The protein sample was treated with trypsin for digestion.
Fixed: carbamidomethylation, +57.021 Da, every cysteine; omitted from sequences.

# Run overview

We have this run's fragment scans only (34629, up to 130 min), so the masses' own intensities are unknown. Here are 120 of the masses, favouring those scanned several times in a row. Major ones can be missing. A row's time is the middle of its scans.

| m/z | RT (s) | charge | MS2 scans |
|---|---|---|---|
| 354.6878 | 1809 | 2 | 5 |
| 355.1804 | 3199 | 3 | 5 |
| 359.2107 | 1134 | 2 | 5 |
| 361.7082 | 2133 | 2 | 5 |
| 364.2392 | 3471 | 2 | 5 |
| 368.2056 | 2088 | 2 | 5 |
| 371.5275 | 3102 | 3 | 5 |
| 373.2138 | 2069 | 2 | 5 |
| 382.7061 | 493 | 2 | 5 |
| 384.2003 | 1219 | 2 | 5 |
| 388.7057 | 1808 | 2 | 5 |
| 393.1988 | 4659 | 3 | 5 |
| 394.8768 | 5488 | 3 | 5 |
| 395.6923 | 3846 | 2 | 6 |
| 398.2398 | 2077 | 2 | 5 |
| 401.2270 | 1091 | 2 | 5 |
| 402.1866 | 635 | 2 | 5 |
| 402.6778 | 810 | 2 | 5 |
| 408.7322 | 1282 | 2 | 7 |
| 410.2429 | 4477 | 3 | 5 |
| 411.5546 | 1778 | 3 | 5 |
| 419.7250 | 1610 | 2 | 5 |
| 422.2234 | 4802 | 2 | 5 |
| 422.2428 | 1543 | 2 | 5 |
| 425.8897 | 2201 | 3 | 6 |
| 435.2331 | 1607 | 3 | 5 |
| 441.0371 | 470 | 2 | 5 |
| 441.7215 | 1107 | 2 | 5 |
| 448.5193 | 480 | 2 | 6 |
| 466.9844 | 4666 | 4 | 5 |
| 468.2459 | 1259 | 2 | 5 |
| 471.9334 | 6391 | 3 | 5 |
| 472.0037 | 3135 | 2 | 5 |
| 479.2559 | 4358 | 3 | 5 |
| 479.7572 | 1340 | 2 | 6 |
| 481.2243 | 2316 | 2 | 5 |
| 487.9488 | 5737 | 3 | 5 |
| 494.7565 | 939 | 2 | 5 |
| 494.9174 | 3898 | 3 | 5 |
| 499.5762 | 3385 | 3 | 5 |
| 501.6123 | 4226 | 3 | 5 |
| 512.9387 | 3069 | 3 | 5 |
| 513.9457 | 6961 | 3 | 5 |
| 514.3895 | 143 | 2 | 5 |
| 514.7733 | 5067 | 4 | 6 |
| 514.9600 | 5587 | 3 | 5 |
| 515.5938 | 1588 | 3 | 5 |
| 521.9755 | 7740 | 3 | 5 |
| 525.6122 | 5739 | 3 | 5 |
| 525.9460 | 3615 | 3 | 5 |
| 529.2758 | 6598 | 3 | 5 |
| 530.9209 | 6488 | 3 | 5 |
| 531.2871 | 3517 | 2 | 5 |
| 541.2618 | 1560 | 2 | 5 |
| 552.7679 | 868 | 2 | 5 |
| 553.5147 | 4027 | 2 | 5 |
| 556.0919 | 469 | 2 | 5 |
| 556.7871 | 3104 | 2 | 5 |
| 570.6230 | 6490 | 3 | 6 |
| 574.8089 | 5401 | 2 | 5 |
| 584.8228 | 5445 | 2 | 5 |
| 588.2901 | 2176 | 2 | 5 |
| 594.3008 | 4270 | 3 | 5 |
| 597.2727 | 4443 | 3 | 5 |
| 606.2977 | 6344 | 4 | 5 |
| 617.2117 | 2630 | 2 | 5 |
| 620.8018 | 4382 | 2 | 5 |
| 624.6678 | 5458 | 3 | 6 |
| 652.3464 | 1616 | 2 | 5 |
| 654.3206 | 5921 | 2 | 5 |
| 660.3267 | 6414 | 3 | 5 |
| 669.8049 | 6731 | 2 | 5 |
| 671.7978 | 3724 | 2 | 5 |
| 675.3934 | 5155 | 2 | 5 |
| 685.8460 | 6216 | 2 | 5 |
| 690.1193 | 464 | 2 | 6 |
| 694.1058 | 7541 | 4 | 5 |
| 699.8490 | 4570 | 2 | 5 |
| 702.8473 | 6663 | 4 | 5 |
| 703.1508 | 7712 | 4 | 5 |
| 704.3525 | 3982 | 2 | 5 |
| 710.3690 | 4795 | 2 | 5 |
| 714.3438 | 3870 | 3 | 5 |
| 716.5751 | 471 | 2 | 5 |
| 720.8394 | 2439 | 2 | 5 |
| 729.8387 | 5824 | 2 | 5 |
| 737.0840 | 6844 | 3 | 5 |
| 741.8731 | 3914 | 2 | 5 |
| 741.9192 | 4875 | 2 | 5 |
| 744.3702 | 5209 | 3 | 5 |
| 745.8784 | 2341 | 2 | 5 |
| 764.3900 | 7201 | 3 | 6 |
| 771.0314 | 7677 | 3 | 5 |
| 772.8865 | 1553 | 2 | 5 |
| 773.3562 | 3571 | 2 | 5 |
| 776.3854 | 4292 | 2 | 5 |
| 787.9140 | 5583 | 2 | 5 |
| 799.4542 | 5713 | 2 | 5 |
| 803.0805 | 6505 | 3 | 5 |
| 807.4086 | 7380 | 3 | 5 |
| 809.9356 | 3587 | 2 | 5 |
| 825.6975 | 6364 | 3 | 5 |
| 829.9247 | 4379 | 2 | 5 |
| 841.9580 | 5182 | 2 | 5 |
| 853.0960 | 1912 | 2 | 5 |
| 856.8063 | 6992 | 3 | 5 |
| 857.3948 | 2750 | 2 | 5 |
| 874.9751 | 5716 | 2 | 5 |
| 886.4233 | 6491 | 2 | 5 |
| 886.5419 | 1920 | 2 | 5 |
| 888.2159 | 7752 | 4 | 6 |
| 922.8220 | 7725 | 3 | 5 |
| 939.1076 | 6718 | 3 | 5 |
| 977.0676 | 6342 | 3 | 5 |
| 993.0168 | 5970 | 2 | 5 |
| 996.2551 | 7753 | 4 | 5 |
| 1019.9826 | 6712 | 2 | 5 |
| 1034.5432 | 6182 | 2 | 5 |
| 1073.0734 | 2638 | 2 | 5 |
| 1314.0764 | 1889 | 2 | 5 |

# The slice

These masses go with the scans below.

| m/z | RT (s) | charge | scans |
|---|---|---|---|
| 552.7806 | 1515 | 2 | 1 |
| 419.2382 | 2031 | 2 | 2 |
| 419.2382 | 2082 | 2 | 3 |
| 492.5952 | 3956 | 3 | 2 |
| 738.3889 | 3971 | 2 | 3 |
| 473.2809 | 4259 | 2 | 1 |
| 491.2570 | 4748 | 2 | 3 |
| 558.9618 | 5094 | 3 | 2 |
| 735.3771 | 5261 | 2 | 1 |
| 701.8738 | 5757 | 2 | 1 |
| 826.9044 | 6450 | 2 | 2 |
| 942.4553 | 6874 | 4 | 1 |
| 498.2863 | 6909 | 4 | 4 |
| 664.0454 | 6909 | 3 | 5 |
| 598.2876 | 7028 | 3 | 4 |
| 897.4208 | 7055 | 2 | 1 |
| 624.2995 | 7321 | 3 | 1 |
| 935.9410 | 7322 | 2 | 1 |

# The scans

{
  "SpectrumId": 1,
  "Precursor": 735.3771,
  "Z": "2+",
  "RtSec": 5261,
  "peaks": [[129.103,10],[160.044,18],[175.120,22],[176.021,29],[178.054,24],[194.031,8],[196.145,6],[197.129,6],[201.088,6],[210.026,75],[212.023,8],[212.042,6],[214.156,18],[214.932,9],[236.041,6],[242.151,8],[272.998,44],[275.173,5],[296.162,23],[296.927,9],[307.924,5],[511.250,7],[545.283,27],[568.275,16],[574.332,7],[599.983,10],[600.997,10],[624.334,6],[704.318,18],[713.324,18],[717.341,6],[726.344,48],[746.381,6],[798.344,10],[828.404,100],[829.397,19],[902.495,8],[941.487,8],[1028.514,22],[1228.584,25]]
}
Explained peaks: 175.120 [y1] | 545.283 [y4] | 828.404 [y7] | 941.487 [y8] | 1028.514 [y9] | 242.151 [b2] | 296.162 [b3-NH3] | 511.250 [b5-H2O] | 624.334 [b6-H2O] | 214.156 [a2]
Leading candidate: QLAESLPADSPWR
Confidence: 0.90

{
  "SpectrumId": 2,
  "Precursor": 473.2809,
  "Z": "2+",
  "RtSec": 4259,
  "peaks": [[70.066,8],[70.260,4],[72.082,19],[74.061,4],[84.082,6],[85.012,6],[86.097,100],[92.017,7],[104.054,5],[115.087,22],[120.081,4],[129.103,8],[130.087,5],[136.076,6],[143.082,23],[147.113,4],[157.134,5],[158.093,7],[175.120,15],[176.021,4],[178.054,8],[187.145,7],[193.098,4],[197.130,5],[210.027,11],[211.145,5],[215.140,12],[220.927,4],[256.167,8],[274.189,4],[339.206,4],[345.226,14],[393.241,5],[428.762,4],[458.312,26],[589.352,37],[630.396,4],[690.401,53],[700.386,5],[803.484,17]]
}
Explained peaks: 175.120 [y1] | 274.189 [y2] | 345.226 [y3] | 458.312 [y4] | 589.352 [y5] | 690.401 [y6] | 803.484 [y7] | 143.082 [b2] | 256.167 [b3] | 158.093 [y1-NH3] | 393.241 [y7-H2O^2] | 428.762 [y8-H2O^2] | 339.206 [b4-H2O] | 115.087 [a2] | 187.145 [int LT-CO] | 197.130 [int LT-H2O] | 215.140 [int LT] | 72.082 [immonium V] | 74.061 [immonium T] | 86.097 [immonium L/I] | 104.054 [immonium M]
Leading candidate: AALTMIAVR
Confidence: 0.99

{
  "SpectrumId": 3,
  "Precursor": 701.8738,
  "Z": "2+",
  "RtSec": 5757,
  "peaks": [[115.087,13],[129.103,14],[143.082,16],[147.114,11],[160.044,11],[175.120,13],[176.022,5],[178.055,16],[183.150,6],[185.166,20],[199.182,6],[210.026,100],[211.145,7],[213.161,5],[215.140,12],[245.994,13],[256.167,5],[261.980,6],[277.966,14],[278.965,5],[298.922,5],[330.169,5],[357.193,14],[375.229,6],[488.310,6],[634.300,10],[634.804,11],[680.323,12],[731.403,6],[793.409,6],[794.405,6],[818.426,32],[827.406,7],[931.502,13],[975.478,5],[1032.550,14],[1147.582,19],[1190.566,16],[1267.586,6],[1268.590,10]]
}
Explained peaks: 147.114 [y1] | 375.229 [y3] | 488.310 [y4] | 731.403 [y6] | 818.426 [y7] | 931.502 [y8] | 1032.550 [y9] | 1147.582 [y10] | 143.082 [b2] | 256.167 [b3] | 129.103 [y1-H2O] | 357.193 [y6-H2O^2] | 115.087 [a2] | 330.169 [int LDT]
Leading candidate: AALDTLSQDLVEK
Confidence: 0.99

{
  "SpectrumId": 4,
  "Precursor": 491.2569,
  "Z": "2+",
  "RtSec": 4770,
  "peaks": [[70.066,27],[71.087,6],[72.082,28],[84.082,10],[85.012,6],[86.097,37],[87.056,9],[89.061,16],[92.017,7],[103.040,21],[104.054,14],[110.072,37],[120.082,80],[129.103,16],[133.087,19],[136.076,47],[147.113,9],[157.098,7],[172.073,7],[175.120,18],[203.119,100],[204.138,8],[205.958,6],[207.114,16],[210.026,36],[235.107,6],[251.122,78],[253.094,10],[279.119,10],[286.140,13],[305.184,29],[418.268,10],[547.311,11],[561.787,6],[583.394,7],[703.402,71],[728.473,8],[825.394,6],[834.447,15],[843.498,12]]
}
Explained peaks: 147.113 [y1] | 204.138 [y2] | 305.184 [y3] | 418.268 [y4] | 547.311 [y5] | 703.402 [y7] | 834.447 [y8] | 279.119 [b2] | 129.103 [y1-H2O] | 251.122 [a2] | 157.098 [int GV] | 286.140 [int GVE] | 72.082 [immonium V] | 84.082 [immonium K-NH3] | 86.097 [immonium L/I] | 104.054 [immonium M] | 120.082 [immonium F]
Leading candidate: FMGVEITGK
Confidence: 0.99

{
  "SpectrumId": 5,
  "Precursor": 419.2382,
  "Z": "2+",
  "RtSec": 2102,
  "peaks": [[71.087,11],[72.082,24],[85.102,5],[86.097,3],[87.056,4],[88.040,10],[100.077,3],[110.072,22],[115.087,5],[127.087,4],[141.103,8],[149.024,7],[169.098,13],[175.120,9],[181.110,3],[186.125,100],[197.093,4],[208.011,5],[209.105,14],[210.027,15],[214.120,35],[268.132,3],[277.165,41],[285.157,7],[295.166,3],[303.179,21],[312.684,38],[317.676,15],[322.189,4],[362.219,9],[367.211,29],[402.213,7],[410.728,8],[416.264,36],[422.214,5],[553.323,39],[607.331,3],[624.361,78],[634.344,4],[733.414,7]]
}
Explained peaks: 175.120 [y1] | 303.179 [y3] | 416.264 [y4] | 553.323 [y5] | 277.165 [y5^2] | 624.361 [y6] | 312.684 [y6^2] | 362.219 [y7^2] | 214.120 [b2] | 285.157 [b3] | 422.214 [b4] | 607.331 [y6-NH3] | 197.093 [b2-NH3] | 268.132 [b3-NH3] | 87.056 [a1] | 186.125 [a2] | 410.728 [parent-NH3^2] | 181.110 [int AH-CO] | 209.105 [int AH] | 322.189 [int AHL] | 72.082 [immonium V] | 86.097 [immonium L/I] | 110.072 [immonium H]
Leading candidate: NVAHLGAR
Confidence: 0.99

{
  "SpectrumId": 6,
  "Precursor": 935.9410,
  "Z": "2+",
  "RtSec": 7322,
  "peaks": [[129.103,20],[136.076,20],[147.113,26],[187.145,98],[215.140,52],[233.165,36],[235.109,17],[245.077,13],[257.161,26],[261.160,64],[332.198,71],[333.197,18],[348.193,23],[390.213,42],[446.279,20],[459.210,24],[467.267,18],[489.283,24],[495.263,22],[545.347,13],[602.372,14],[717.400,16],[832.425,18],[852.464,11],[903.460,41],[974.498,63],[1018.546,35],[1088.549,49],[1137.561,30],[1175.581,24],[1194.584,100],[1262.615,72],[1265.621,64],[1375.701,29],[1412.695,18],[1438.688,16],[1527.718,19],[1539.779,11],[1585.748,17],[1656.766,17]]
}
Explained peaks: 147.113 [y1] | 333.197 [y2] | 390.213 [y3] | 489.283 [y4] | 602.372 [y5] | 717.400 [y6] | 832.425 [y7] | 903.460 [y8] | 974.498 [y9] | 1137.561 [y10] | 1194.584 [y11] | 1265.621 [y12] | 1412.695 [y13] | 1527.718 [y14] | 1656.766 [y15] | 215.140 [b2] | 459.210 [b4] | 129.103 [y1-H2O] | 187.145 [a2] | 235.109 [int YA] | 245.077 [int ED] | 136.076 [immonium Y]
Leading candidate: TIEDFAGYAADDLVGWK
Confidence: 0.90
Apparently also in the isolation window: FLAYISSPEAMDVWLK (2+, m/z 935.48): 261.160 [b2] | 332.198 [b3] | 446.279 [y3] | 495.263 [b4] | 545.347 [y4] | 1088.549 [y9] | 1175.581 [y10] | 1262.615 [y11] | 1375.701 [y12]

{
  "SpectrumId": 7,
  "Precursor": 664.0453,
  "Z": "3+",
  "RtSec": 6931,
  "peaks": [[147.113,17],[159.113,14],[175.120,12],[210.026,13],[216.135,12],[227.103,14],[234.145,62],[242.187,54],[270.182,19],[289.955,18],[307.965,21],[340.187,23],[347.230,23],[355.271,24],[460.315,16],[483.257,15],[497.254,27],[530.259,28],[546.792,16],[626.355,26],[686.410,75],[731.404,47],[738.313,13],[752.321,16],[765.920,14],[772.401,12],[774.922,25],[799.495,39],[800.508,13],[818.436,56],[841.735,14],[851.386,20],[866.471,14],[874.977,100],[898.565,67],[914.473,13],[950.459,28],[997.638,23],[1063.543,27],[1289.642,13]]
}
Explained peaks: 147.113 [y1] | 234.145 [y2] | 347.230 [y3] | 460.315 [y4] | 686.410 [y6] | 799.495 [y7] | 898.565 [y8] | 997.638 [y9] | 731.404 [y13^2] | 774.922 [y14^2] | 818.436 [y15^2] | 874.977 [y16^2] | 626.355 [y17^3] | 242.187 [b2] | 355.271 [b3] | 497.254 [b9^2] | 546.792 [b10^2] | 765.920 [b14^2] | 216.135 [y2-H2O] | 866.471 [y16-NH3^2] | 227.103 [int PE] | 340.187 [int LPE]
Leading candidate: LKLSSPDDHVVLPEIISK
Confidence: 0.99

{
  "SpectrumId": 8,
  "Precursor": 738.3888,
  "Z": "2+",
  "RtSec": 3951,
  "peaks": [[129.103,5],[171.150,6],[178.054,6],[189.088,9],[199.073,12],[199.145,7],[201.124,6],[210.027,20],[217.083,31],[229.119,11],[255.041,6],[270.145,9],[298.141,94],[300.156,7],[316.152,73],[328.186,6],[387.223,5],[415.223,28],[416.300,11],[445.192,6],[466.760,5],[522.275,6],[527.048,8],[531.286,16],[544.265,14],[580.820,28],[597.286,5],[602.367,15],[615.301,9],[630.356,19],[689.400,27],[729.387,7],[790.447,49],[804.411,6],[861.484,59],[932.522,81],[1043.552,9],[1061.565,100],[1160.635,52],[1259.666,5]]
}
Explained peaks: 416.300 [y3] | 602.367 [y5] | 689.400 [y6] | 790.447 [y7] | 861.484 [y8] | 932.522 [y9] | 466.760 [y9^2] | 1061.565 [y10] | 531.286 [y10^2] | 1160.635 [y11] | 580.820 [y11^2] | 630.356 [y12^2] | 217.083 [b2] | 316.152 [b3] | 415.223 [b4] | 544.265 [b5] | 615.301 [b6] | 129.103 [y1-H2O] | 1043.552 [y10-H2O] | 199.073 [b2-H2O] | 298.141 [b3-H2O] | 597.286 [b6-H2O] | 189.088 [a2] | 387.223 [a4] | 729.387 [parent-H2O^2] | 171.150 [int VV-CO] | 199.145 [int VV] | 201.124 [int TV] | 229.119 [int VE] | 300.156 [int VEA] | 328.186 [int VVE]
Leading candidate: DTVVEAATSGELRK
Confidence: 0.99

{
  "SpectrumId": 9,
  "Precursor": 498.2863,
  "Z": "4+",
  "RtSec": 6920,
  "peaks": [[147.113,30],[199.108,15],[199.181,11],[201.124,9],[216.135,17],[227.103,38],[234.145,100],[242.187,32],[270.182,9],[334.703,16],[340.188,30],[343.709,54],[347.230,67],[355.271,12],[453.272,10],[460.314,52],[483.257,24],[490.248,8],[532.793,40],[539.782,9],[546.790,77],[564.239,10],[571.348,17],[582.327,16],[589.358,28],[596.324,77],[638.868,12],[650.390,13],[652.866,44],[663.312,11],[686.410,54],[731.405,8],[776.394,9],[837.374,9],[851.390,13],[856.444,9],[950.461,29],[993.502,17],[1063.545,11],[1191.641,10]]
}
The same neutral mass as scan 7, at another charge and at about the same time. Recurring here: scan 7's b3, b10^2, y1, y2, y3, y4, y6 and y13^2.
Explained peaks: 147.113 [y1] | 234.145 [y2] | 347.230 [y3] | 460.314 [y4] | 589.358 [y5] | 686.410 [y6] | 343.709 [y6^2] | 731.405 [y13^2] | 242.187 [b2] | 355.271 [b3] | 856.444 [b8] | 993.502 [b9] | 546.790 [b10^2] | 1191.641 [b11] | 596.324 [b11^2] | 652.866 [b12^2] | 216.135 [y2-H2O] | 571.348 [y5-H2O] | 334.703 [y6-H2O^2] | 199.108 [int PE-CO] | 201.124 [int LS] | 227.103 [int PE] | 340.188 [int LPE] | 453.272 [int LPEI] | 564.239 [int PDDHV] | 663.312 [int PDDHVV]
Leading candidate: LKLSSPDDHVVLPEIISK
Confidence: 0.99

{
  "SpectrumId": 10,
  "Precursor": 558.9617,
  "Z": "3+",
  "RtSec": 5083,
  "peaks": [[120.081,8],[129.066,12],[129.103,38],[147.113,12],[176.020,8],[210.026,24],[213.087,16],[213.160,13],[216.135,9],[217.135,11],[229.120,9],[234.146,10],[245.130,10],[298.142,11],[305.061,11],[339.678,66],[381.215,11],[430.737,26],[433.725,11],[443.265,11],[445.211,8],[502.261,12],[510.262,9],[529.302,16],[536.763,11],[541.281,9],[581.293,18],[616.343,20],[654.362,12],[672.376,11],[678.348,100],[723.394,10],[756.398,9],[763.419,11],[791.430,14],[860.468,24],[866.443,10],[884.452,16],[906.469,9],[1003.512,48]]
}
Explained peaks: 147.113 [y1] | 234.146 [y2] | 381.215 [y3] | 510.262 [y4] | 581.293 [y5] | 678.348 [y6] | 339.678 [y6^2] | 791.430 [y7] | 906.469 [y8] | 1003.512 [y9] | 502.261 [y9^2] | 723.394 [y14^2] | 129.066 [b2] | 672.376 [b8] | 884.452 [b10] | 129.103 [y1-H2O] | 216.135 [y2-H2O] | 541.281 [b7-H2O] | 654.362 [b8-H2O] | 866.443 [b10-H2O] | 433.725 [b10-H2O^2] | 213.087 [int PD] | 229.120 [int DL] | 298.142 [int PAE] | 445.211 [int PAEF] | 120.081 [immonium F]
Leading candidate: AGTGGSKLPDLPAEFSK
Confidence: 0.99

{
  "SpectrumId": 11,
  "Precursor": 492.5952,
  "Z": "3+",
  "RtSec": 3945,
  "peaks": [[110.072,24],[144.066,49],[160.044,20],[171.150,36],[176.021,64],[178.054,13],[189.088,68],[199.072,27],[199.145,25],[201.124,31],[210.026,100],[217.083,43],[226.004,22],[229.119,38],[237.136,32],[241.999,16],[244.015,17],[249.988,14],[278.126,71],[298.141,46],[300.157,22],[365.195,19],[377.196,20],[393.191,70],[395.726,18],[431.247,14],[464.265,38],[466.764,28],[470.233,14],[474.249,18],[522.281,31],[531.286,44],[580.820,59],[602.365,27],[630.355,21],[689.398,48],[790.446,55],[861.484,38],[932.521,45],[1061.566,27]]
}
The same neutral mass as scan 8, in a different charge state and at about the same time. Shared peaks include that scan's y7, y8, y9, y9^2, y10, y10^2, y11^2 and y12^2.
Explained peaks: 602.365 [y5] | 689.398 [y6] | 790.446 [y7] | 395.726 [y7^2] | 861.484 [y8] | 431.247 [y8^2] | 932.521 [y9] | 466.764 [y9^2] | 1061.566 [y10] | 531.286 [y10^2] | 580.820 [y11^2] | 630.355 [y12^2] | 217.083 [b2] | 522.281 [y10-H2O^2] | 199.072 [b2-H2O] | 298.141 [b3-H2O] | 189.088 [a2] | 171.150 [int VV-CO] | 199.145 [int VV] | 201.124 [int TV] | 229.119 [int VE] | 300.157 [int VEA]
Leading candidate: DTVVEAATSGELRK
Confidence: 0.99

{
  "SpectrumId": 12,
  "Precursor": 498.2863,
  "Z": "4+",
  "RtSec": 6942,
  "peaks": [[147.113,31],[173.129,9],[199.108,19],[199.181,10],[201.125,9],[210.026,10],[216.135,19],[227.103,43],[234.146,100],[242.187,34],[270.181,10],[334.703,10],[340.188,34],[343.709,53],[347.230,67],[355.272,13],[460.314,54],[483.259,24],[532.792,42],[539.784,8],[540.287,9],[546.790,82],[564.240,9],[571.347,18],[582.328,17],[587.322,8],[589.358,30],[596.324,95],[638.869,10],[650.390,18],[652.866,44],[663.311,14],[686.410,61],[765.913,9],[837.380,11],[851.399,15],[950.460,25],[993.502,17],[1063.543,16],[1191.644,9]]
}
The same precursor as scan 9 and at about the same time. Shared peaks include that scan's b12^2, y1, y2, y3, y4, y5, y6 and y6^2.
Explained peaks: 147.113 [y1] | 234.146 [y2] | 347.230 [y3] | 460.314 [y4] | 589.358 [y5] | 686.410 [y6] | 343.709 [y6^2] | 242.187 [b2] | 355.272 [b3] | 993.502 [b9] | 546.790 [b10^2] | 1191.644 [b11] | 596.324 [b11^2] | 652.866 [b12^2] | 765.913 [b14^2] | 216.135 [y2-H2O] | 571.347 [y5-H2O] | 334.703 [y6-H2O^2] | 587.322 [b11-H2O^2] | 173.129 [int LS-CO] | 199.108 [int PE-CO] | 201.125 [int LS] | 227.103 [int PE] | 340.188 [int LPE] | 564.240 [int PDDHV] | 663.311 [int PDDHVV]
Leading candidate: LKLSSPDDHVVLPEIISK
Confidence: 0.99

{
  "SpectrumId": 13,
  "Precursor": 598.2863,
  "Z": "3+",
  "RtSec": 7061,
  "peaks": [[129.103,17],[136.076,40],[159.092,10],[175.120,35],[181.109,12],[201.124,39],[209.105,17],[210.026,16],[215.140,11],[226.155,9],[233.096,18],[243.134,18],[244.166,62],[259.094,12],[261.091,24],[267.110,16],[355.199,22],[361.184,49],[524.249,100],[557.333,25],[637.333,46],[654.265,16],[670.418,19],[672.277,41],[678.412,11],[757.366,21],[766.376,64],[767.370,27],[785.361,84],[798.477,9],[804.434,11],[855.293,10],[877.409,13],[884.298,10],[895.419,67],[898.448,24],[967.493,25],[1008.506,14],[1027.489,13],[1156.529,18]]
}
Explained peaks: 175.120 [y1] | 361.184 [y3] | 524.249 [y4] | 637.333 [y5] | 766.376 [y6] | 895.419 [y7] | 1008.506 [y8] | 267.110 [b2] | 672.277 [b7] | 785.361 [b8] | 898.448 [b9] | 1027.489 [b10] | 1156.529 [b11] | 877.409 [y7-H2O] | 654.265 [b7-H2O] | 757.366 [a8] | 215.140 [int LE-CO] | 243.134 [int LE] | 259.094 [int EE] | 136.076 [immonium Y]
Leading candidate: EHFGSGGLLEEIYGER
Confidence: 0.99

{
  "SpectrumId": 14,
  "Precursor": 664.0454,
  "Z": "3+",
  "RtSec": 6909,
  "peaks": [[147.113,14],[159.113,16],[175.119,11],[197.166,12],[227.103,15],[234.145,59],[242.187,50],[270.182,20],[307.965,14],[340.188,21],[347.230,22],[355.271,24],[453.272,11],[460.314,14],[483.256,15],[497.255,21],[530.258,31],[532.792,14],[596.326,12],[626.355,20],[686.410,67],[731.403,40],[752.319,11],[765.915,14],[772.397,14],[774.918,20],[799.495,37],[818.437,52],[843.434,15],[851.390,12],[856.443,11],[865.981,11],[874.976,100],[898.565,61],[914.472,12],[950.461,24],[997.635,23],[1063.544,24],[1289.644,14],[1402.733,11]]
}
The same precursor as scan 7 and at about the same time. The peaks in common include that scan's y7, y8, y9, y13^2, y14^2, y15^2, y16^2 and y17^3.
Explained peaks: 147.113 [y1] | 234.145 [y2] | 347.230 [y3] | 460.314 [y4] | 686.410 [y6] | 799.495 [y7] | 898.565 [y8] | 997.635 [y9] | 731.403 [y13^2] | 774.918 [y14^2] | 818.437 [y15^2] | 874.976 [y16^2] | 626.355 [y17^3] | 242.187 [b2] | 355.271 [b3] | 856.443 [b8] | 497.255 [b9^2] | 596.326 [b11^2] | 765.915 [b14^2] | 865.981 [y16-H2O^2] | 227.103 [int PE] | 340.188 [int LPE] | 453.272 [int LPEI]
Leading candidate: LKLSSPDDHVVLPEIISK
Confidence: 0.99

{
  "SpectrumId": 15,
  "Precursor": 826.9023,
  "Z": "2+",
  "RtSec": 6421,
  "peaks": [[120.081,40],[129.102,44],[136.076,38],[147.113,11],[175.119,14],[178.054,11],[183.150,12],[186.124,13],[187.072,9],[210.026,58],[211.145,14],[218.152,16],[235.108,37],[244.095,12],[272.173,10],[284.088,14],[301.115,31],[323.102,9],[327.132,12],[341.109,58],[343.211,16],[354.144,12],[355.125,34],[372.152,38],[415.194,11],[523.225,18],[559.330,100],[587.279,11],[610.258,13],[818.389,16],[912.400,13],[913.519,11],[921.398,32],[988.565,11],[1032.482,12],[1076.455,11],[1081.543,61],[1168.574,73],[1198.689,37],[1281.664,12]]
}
Explained peaks: 147.113 [y1] | 218.152 [y2] | 559.330 [y5] | 1081.543 [y9] | 1168.574 [y10] | 1281.664 [y11] | 301.115 [b3] | 372.152 [b4] | 129.102 [y1-H2O] | 284.088 [b3-NH3] | 354.144 [b4-H2O] | 355.125 [b4-NH3] | 818.389 [parent-NH3^2] | 187.072 [int DA] | 244.095 [int GDA] | 120.081 [immonium F] | 136.076 [immonium Y]
Leading candidate: QGDAISPFYDPMIAK
Confidence: 0.99

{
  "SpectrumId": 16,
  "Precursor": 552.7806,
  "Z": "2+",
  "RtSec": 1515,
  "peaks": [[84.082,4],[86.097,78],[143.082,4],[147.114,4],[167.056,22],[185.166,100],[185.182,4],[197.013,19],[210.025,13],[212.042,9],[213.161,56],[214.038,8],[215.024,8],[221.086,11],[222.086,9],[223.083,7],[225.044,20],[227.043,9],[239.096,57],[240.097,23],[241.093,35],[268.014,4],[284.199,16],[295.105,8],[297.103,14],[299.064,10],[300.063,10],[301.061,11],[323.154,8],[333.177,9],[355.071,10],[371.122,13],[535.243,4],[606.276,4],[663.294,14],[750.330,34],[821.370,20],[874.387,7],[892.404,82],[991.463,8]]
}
Explained peaks: 147.114 [y1] | 333.177 [y3] | 535.243 [y5] | 606.276 [y6] | 663.294 [y7] | 750.330 [y8] | 821.370 [y9] | 892.404 [y10] | 213.161 [b2] | 284.199 [b3] | 874.387 [y10-H2O] | 185.166 [a2] | 143.082 [int AA] | 84.082 [immonium K-NH3] | 86.097 [immonium L/I]
Leading candidate: IVAASGASDADK
Confidence: 0.99

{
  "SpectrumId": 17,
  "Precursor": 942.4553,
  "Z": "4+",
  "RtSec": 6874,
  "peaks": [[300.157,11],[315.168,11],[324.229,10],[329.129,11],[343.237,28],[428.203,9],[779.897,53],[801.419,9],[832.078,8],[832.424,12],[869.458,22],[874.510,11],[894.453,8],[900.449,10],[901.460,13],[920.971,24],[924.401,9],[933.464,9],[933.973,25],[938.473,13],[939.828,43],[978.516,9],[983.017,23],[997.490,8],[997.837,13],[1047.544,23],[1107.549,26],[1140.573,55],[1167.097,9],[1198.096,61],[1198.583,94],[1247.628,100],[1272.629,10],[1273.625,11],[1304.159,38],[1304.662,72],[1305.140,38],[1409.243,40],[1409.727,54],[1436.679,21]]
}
Explained peaks: 894.453 [y8] | 869.458 [y15^2] | 983.017 [y18^2] | 1047.544 [y19^2] | 1140.573 [y21^2] | 1198.096 [y22^2] | 1247.628 [y23^2] | 832.078 [y23^3] | 1304.159 [y24^2] | 1409.243 [y26^2] | 939.828 [y26^3] | 1107.549 [y31^3] | 315.168 [b4] | 1436.679 [b28^2] | 428.203 [b5-H2O] | 324.229 [int PII] | 1304.662 [y24^2+i]
Leading candidate: GAVSMSEN[Deamidated]GDPIIVDGEEGAVHLRPQPDLEAAYAEK with an M+1 precursor
Confidence: 0.90

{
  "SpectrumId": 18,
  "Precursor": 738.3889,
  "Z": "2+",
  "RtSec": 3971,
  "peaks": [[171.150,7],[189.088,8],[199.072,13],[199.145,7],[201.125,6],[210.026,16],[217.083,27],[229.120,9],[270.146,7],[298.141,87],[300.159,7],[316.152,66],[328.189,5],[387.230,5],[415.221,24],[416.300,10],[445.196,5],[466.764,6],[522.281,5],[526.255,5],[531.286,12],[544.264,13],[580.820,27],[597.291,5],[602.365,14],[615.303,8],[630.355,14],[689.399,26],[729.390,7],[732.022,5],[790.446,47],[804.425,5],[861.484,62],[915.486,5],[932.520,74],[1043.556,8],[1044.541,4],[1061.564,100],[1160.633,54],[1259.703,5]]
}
Same precursor as scan 8 and at about the same time. Recurring here: scan 8's y8, y9, y9^2, y10, y10^2, y11, y11^2 and y12^2.
Explained peaks: 416.300 [y3] | 602.365 [y5] | 689.399 [y6] | 790.446 [y7] | 861.484 [y8] | 932.520 [y9] | 466.764 [y9^2] | 1061.564 [y10] | 531.286 [y10^2] | 1160.633 [y11] | 580.820 [y11^2] | 1259.703 [y12] | 630.355 [y12^2] | 217.083 [b2] | 316.152 [b3] | 415.221 [b4] | 544.264 [b5] | 615.303 [b6] | 915.486 [y9-NH3] | 1043.556 [y10-H2O] | 1044.541 [y10-NH3] | 522.281 [y10-H2O^2] | 199.072 [b2-H2O] | 298.141 [b3-H2O] | 526.255 [b5-H2O] | 597.291 [b6-H2O] | 189.088 [a2] | 729.390 [parent-H2O^2] | 171.150 [int VV-CO] | 199.145 [int VV] | 201.125 [int TV] | 229.120 [int VE] | 300.159 [int VEA] | 328.189 [int VVE]
Leading candidate: DTVVEAATSGELRK
Confidence: 0.99

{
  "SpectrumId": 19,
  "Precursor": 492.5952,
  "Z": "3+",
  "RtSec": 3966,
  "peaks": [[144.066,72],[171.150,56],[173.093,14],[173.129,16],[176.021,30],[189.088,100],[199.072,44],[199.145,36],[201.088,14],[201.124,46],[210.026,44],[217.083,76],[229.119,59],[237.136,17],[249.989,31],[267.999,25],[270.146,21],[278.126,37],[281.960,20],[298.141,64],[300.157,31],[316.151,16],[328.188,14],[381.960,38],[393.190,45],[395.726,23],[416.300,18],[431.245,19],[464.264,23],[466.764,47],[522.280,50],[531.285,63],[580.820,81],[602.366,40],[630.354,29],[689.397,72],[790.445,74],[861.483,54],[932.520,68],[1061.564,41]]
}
The same precursor as scan 11 and at about the same time. Recurring here: scan 11's y8, y8^2, y9, y9^2, y10, y10^2, y11^2 and y12^2.
Explained peaks: 416.300 [y3] | 602.366 [y5] | 689.397 [y6] | 790.445 [y7] | 395.726 [y7^2] | 861.483 [y8] | 431.245 [y8^2] | 932.520 [y9] | 466.764 [y9^2] | 1061.564 [y10] | 531.285 [y10^2] | 580.820 [y11^2] | 630.354 [y12^2] | 217.083 [b2] | 316.151 [b3] | 522.280 [y10-H2O^2] | 199.072 [b2-H2O] | 298.141 [b3-H2O] | 189.088 [a2] | 171.150 [int VV-CO] | 173.093 [int AT] | 173.129 [int TV-CO] | 199.145 [int VV] | 201.088 [int EA] | 201.124 [int TV] | 229.119 [int VE] | 300.157 [int VEA] | 328.188 [int VVE]
Leading candidate: DTVVEAATSGELRK
Confidence: 0.99

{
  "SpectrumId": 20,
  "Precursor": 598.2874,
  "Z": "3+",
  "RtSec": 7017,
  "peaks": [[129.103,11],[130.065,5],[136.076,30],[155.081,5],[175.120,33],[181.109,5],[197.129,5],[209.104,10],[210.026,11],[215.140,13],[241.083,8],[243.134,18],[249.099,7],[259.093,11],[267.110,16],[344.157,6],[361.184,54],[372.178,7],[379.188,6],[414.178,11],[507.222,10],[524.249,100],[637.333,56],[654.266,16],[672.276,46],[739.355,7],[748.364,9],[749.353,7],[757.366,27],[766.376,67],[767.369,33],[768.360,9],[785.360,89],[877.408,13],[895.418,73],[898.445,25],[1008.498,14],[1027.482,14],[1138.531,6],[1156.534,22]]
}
Same precursor as scan 13. The peaks in common include scan 13's b11, y1, y3, y4, y5, y6, y7 and y8.
Explained peaks: 175.120 [y1] | 361.184 [y3] | 524.249 [y4] | 637.333 [y5] | 766.376 [y6] | 895.418 [y7] | 1008.498 [y8] | 267.110 [b2] | 414.178 [b3] | 672.276 [b7] | 785.360 [b8] | 898.445 [b9] | 1027.482 [b10] | 1156.534 [b11] | 344.157 [y3-NH3] | 507.222 [y4-NH3] | 748.364 [y6-H2O] | 749.353 [y6-NH3] | 877.408 [y7-H2O] | 249.099 [b2-H2O] | 654.266 [b7-H2O] | 1138.531 [b11-H2O] | 757.366 [a8] | 215.140 [int LE-CO] | 241.083 [int EE-H2O] | 243.134 [int LE] | 259.093 [int EE] | 372.178 [int LEE] | 136.076 [immonium Y]
Leading candidate: EHFGSGGLLEEIYGER
Confidence: 0.99

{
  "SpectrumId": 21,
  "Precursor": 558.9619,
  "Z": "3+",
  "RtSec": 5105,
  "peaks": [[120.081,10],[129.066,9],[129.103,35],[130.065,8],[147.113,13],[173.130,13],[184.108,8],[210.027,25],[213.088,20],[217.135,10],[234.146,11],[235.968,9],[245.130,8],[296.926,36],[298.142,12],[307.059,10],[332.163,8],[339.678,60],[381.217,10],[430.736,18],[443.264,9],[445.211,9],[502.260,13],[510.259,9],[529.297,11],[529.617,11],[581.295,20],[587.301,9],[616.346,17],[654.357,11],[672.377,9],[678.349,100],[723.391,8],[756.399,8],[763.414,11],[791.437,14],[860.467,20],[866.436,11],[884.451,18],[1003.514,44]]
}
The same precursor as scan 10 and at about the same time. The peaks in common include scan 10's y4, y5, y6, y6^2, y7, y9, y9^2 and y14^2.
Explained peaks: 147.113 [y1] | 234.146 [y2] | 381.217 [y3] | 510.259 [y4] | 581.295 [y5] | 678.349 [y6] | 339.678 [y6^2] | 791.437 [y7] | 1003.514 [y9] | 502.260 [y9^2] | 723.391 [y14^2] | 129.066 [b2] | 672.377 [b8] | 884.451 [b10] | 129.103 [y1-H2O] | 654.357 [b8-H2O] | 866.436 [b10-H2O] | 213.088 [int PD] | 298.142 [int PAE] | 445.211 [int PAEF] | 120.081 [immonium F]
Leading candidate: AGTGGSKLPDLPAEFSK
Confidence: 0.99

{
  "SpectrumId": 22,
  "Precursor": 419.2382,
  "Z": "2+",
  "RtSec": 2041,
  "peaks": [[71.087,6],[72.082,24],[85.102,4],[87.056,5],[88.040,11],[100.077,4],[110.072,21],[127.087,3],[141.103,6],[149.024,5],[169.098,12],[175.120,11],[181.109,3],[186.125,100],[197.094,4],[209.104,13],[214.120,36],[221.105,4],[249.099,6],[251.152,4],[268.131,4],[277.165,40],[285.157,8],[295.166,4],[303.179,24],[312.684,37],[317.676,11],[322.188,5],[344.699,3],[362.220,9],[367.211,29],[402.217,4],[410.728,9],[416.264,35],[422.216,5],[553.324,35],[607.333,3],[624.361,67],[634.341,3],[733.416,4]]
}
Same precursor as scan 5. The peaks in common include scan 5's y1, y3, y4, y5, y5^2, y6, y6^2 and y7^2.
Explained peaks: 175.120 [y1] | 303.179 [y3] | 416.264 [y4] | 553.324 [y5] | 277.165 [y5^2] | 624.361 [y6] | 312.684 [y6^2] | 362.220 [y7^2] | 214.120 [b2] | 285.157 [b3] | 422.216 [b4] | 607.333 [y6-NH3] | 197.094 [b2-NH3] | 268.131 [b3-NH3] | 87.056 [a1] | 186.125 [a2] | 410.728 [parent-NH3^2] | 181.109 [int AH-CO] | 209.104 [int AH] | 251.152 [int HL] | 322.188 [int AHL] | 72.082 [immonium V] | 110.072 [immonium H]
Leading candidate: NVAHLGAR
Confidence: 0.99

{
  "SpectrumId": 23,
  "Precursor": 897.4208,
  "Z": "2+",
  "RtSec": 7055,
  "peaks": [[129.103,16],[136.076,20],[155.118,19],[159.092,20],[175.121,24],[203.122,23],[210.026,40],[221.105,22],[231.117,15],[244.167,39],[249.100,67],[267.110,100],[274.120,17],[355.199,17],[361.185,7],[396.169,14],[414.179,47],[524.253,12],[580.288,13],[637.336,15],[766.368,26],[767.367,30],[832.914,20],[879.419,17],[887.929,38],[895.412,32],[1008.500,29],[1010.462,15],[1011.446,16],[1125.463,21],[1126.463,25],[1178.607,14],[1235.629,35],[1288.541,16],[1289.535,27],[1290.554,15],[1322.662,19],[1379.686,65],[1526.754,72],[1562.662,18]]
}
Explained peaks: 175.121 [y1] | 361.185 [y3] | 524.253 [y4] | 637.336 [y5] | 766.368 [y6] | 895.412 [y7] | 1008.500 [y8] | 1178.607 [y10] | 1235.629 [y11] | 1322.662 [y12] | 1379.686 [y13] | 1526.754 [y14] | 267.110 [b2] | 414.179 [b3] | 249.100 [b2-H2O] | 396.169 [b3-H2O] | 887.929 [parent-H2O^2] | 136.076 [immonium Y] | 767.367 [y6+i]
Leading candidate: EHFGSGGLLEEIYGER with an M+1 precursor
Confidence: 0.90

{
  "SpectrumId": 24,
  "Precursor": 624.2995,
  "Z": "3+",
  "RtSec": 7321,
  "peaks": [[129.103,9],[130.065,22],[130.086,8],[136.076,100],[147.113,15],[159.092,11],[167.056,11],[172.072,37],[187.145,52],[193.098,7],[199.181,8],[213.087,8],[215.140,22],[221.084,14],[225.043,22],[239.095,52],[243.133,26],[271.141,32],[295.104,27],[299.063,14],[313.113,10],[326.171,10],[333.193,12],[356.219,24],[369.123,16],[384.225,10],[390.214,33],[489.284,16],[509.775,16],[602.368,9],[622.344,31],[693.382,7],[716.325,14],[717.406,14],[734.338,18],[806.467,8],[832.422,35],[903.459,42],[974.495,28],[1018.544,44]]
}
The same neutral mass as scan 6, at another charge and at about the same time. The peaks in common include scan 6's y1, y2, y3, y4, y5, y7, y8 and y9.
Explained peaks: 147.113 [y1] | 333.193 [y2] | 390.214 [y3] | 489.284 [y4] | 602.368 [y5] | 832.422 [y7] | 903.459 [y8] | 974.495 [y9] | 215.140 [b2] | 734.338 [b7] | 129.103 [y1-H2O] | 130.086 [y1-NH3] | 326.171 [b3-H2O] | 716.325 [b7-H2O] | 187.145 [a2] | 243.133 [int IE] | 136.076 [immonium Y] | 159.092 [immonium W]
Leading candidate: TIEDFAGYAADDLVGWK
Confidence: 0.99
Apparently also in the isolation window: GNVIIELLPDLAPGHVGR (3+, m/z 624.02): 172.072 [b2] | 271.141 [b3] | 384.225 [b4] | 622.344 [y6] | 693.382 [y7] | 806.467 [y8] | 1018.544 [y10]

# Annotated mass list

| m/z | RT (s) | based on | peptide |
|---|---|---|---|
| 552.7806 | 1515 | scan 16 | IVAASGASDADK |
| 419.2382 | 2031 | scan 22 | NVAHLGAR |
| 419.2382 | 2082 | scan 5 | NVAHLGAR |
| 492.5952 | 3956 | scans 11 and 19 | DTVVEAATSGELRK |
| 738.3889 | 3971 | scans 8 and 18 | DTVVEAATSGELRK |
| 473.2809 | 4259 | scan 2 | AALTMIAVR |
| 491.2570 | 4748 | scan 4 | FMGVEITGK |
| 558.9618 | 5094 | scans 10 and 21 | AGTGGSKLPDLPAEFSK |
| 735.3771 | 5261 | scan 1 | QLAESLPADSPWR |
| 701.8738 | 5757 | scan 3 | AALDTLSQDLVEK |
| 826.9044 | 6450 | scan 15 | QGDAISPFYDPMIAK |
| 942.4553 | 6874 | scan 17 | GAVSMSEN[Deamidated]GDPIIVDGEEGAVHLRPQPDLEAAYAEK with an M+1 precursor |
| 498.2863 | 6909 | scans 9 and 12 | LKLSSPDDHVVLPEIISK |
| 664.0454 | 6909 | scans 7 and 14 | LKLSSPDDHVVLPEIISK |
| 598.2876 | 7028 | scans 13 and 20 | EHFGSGGLLEEIYGER |
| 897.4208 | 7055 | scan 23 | EHFGSGGLLEEIYGER with an M+1 precursor |
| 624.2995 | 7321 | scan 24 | TIEDFAGYAADDLVGWK |
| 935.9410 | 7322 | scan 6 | TIEDFAGYAADDLVGWK |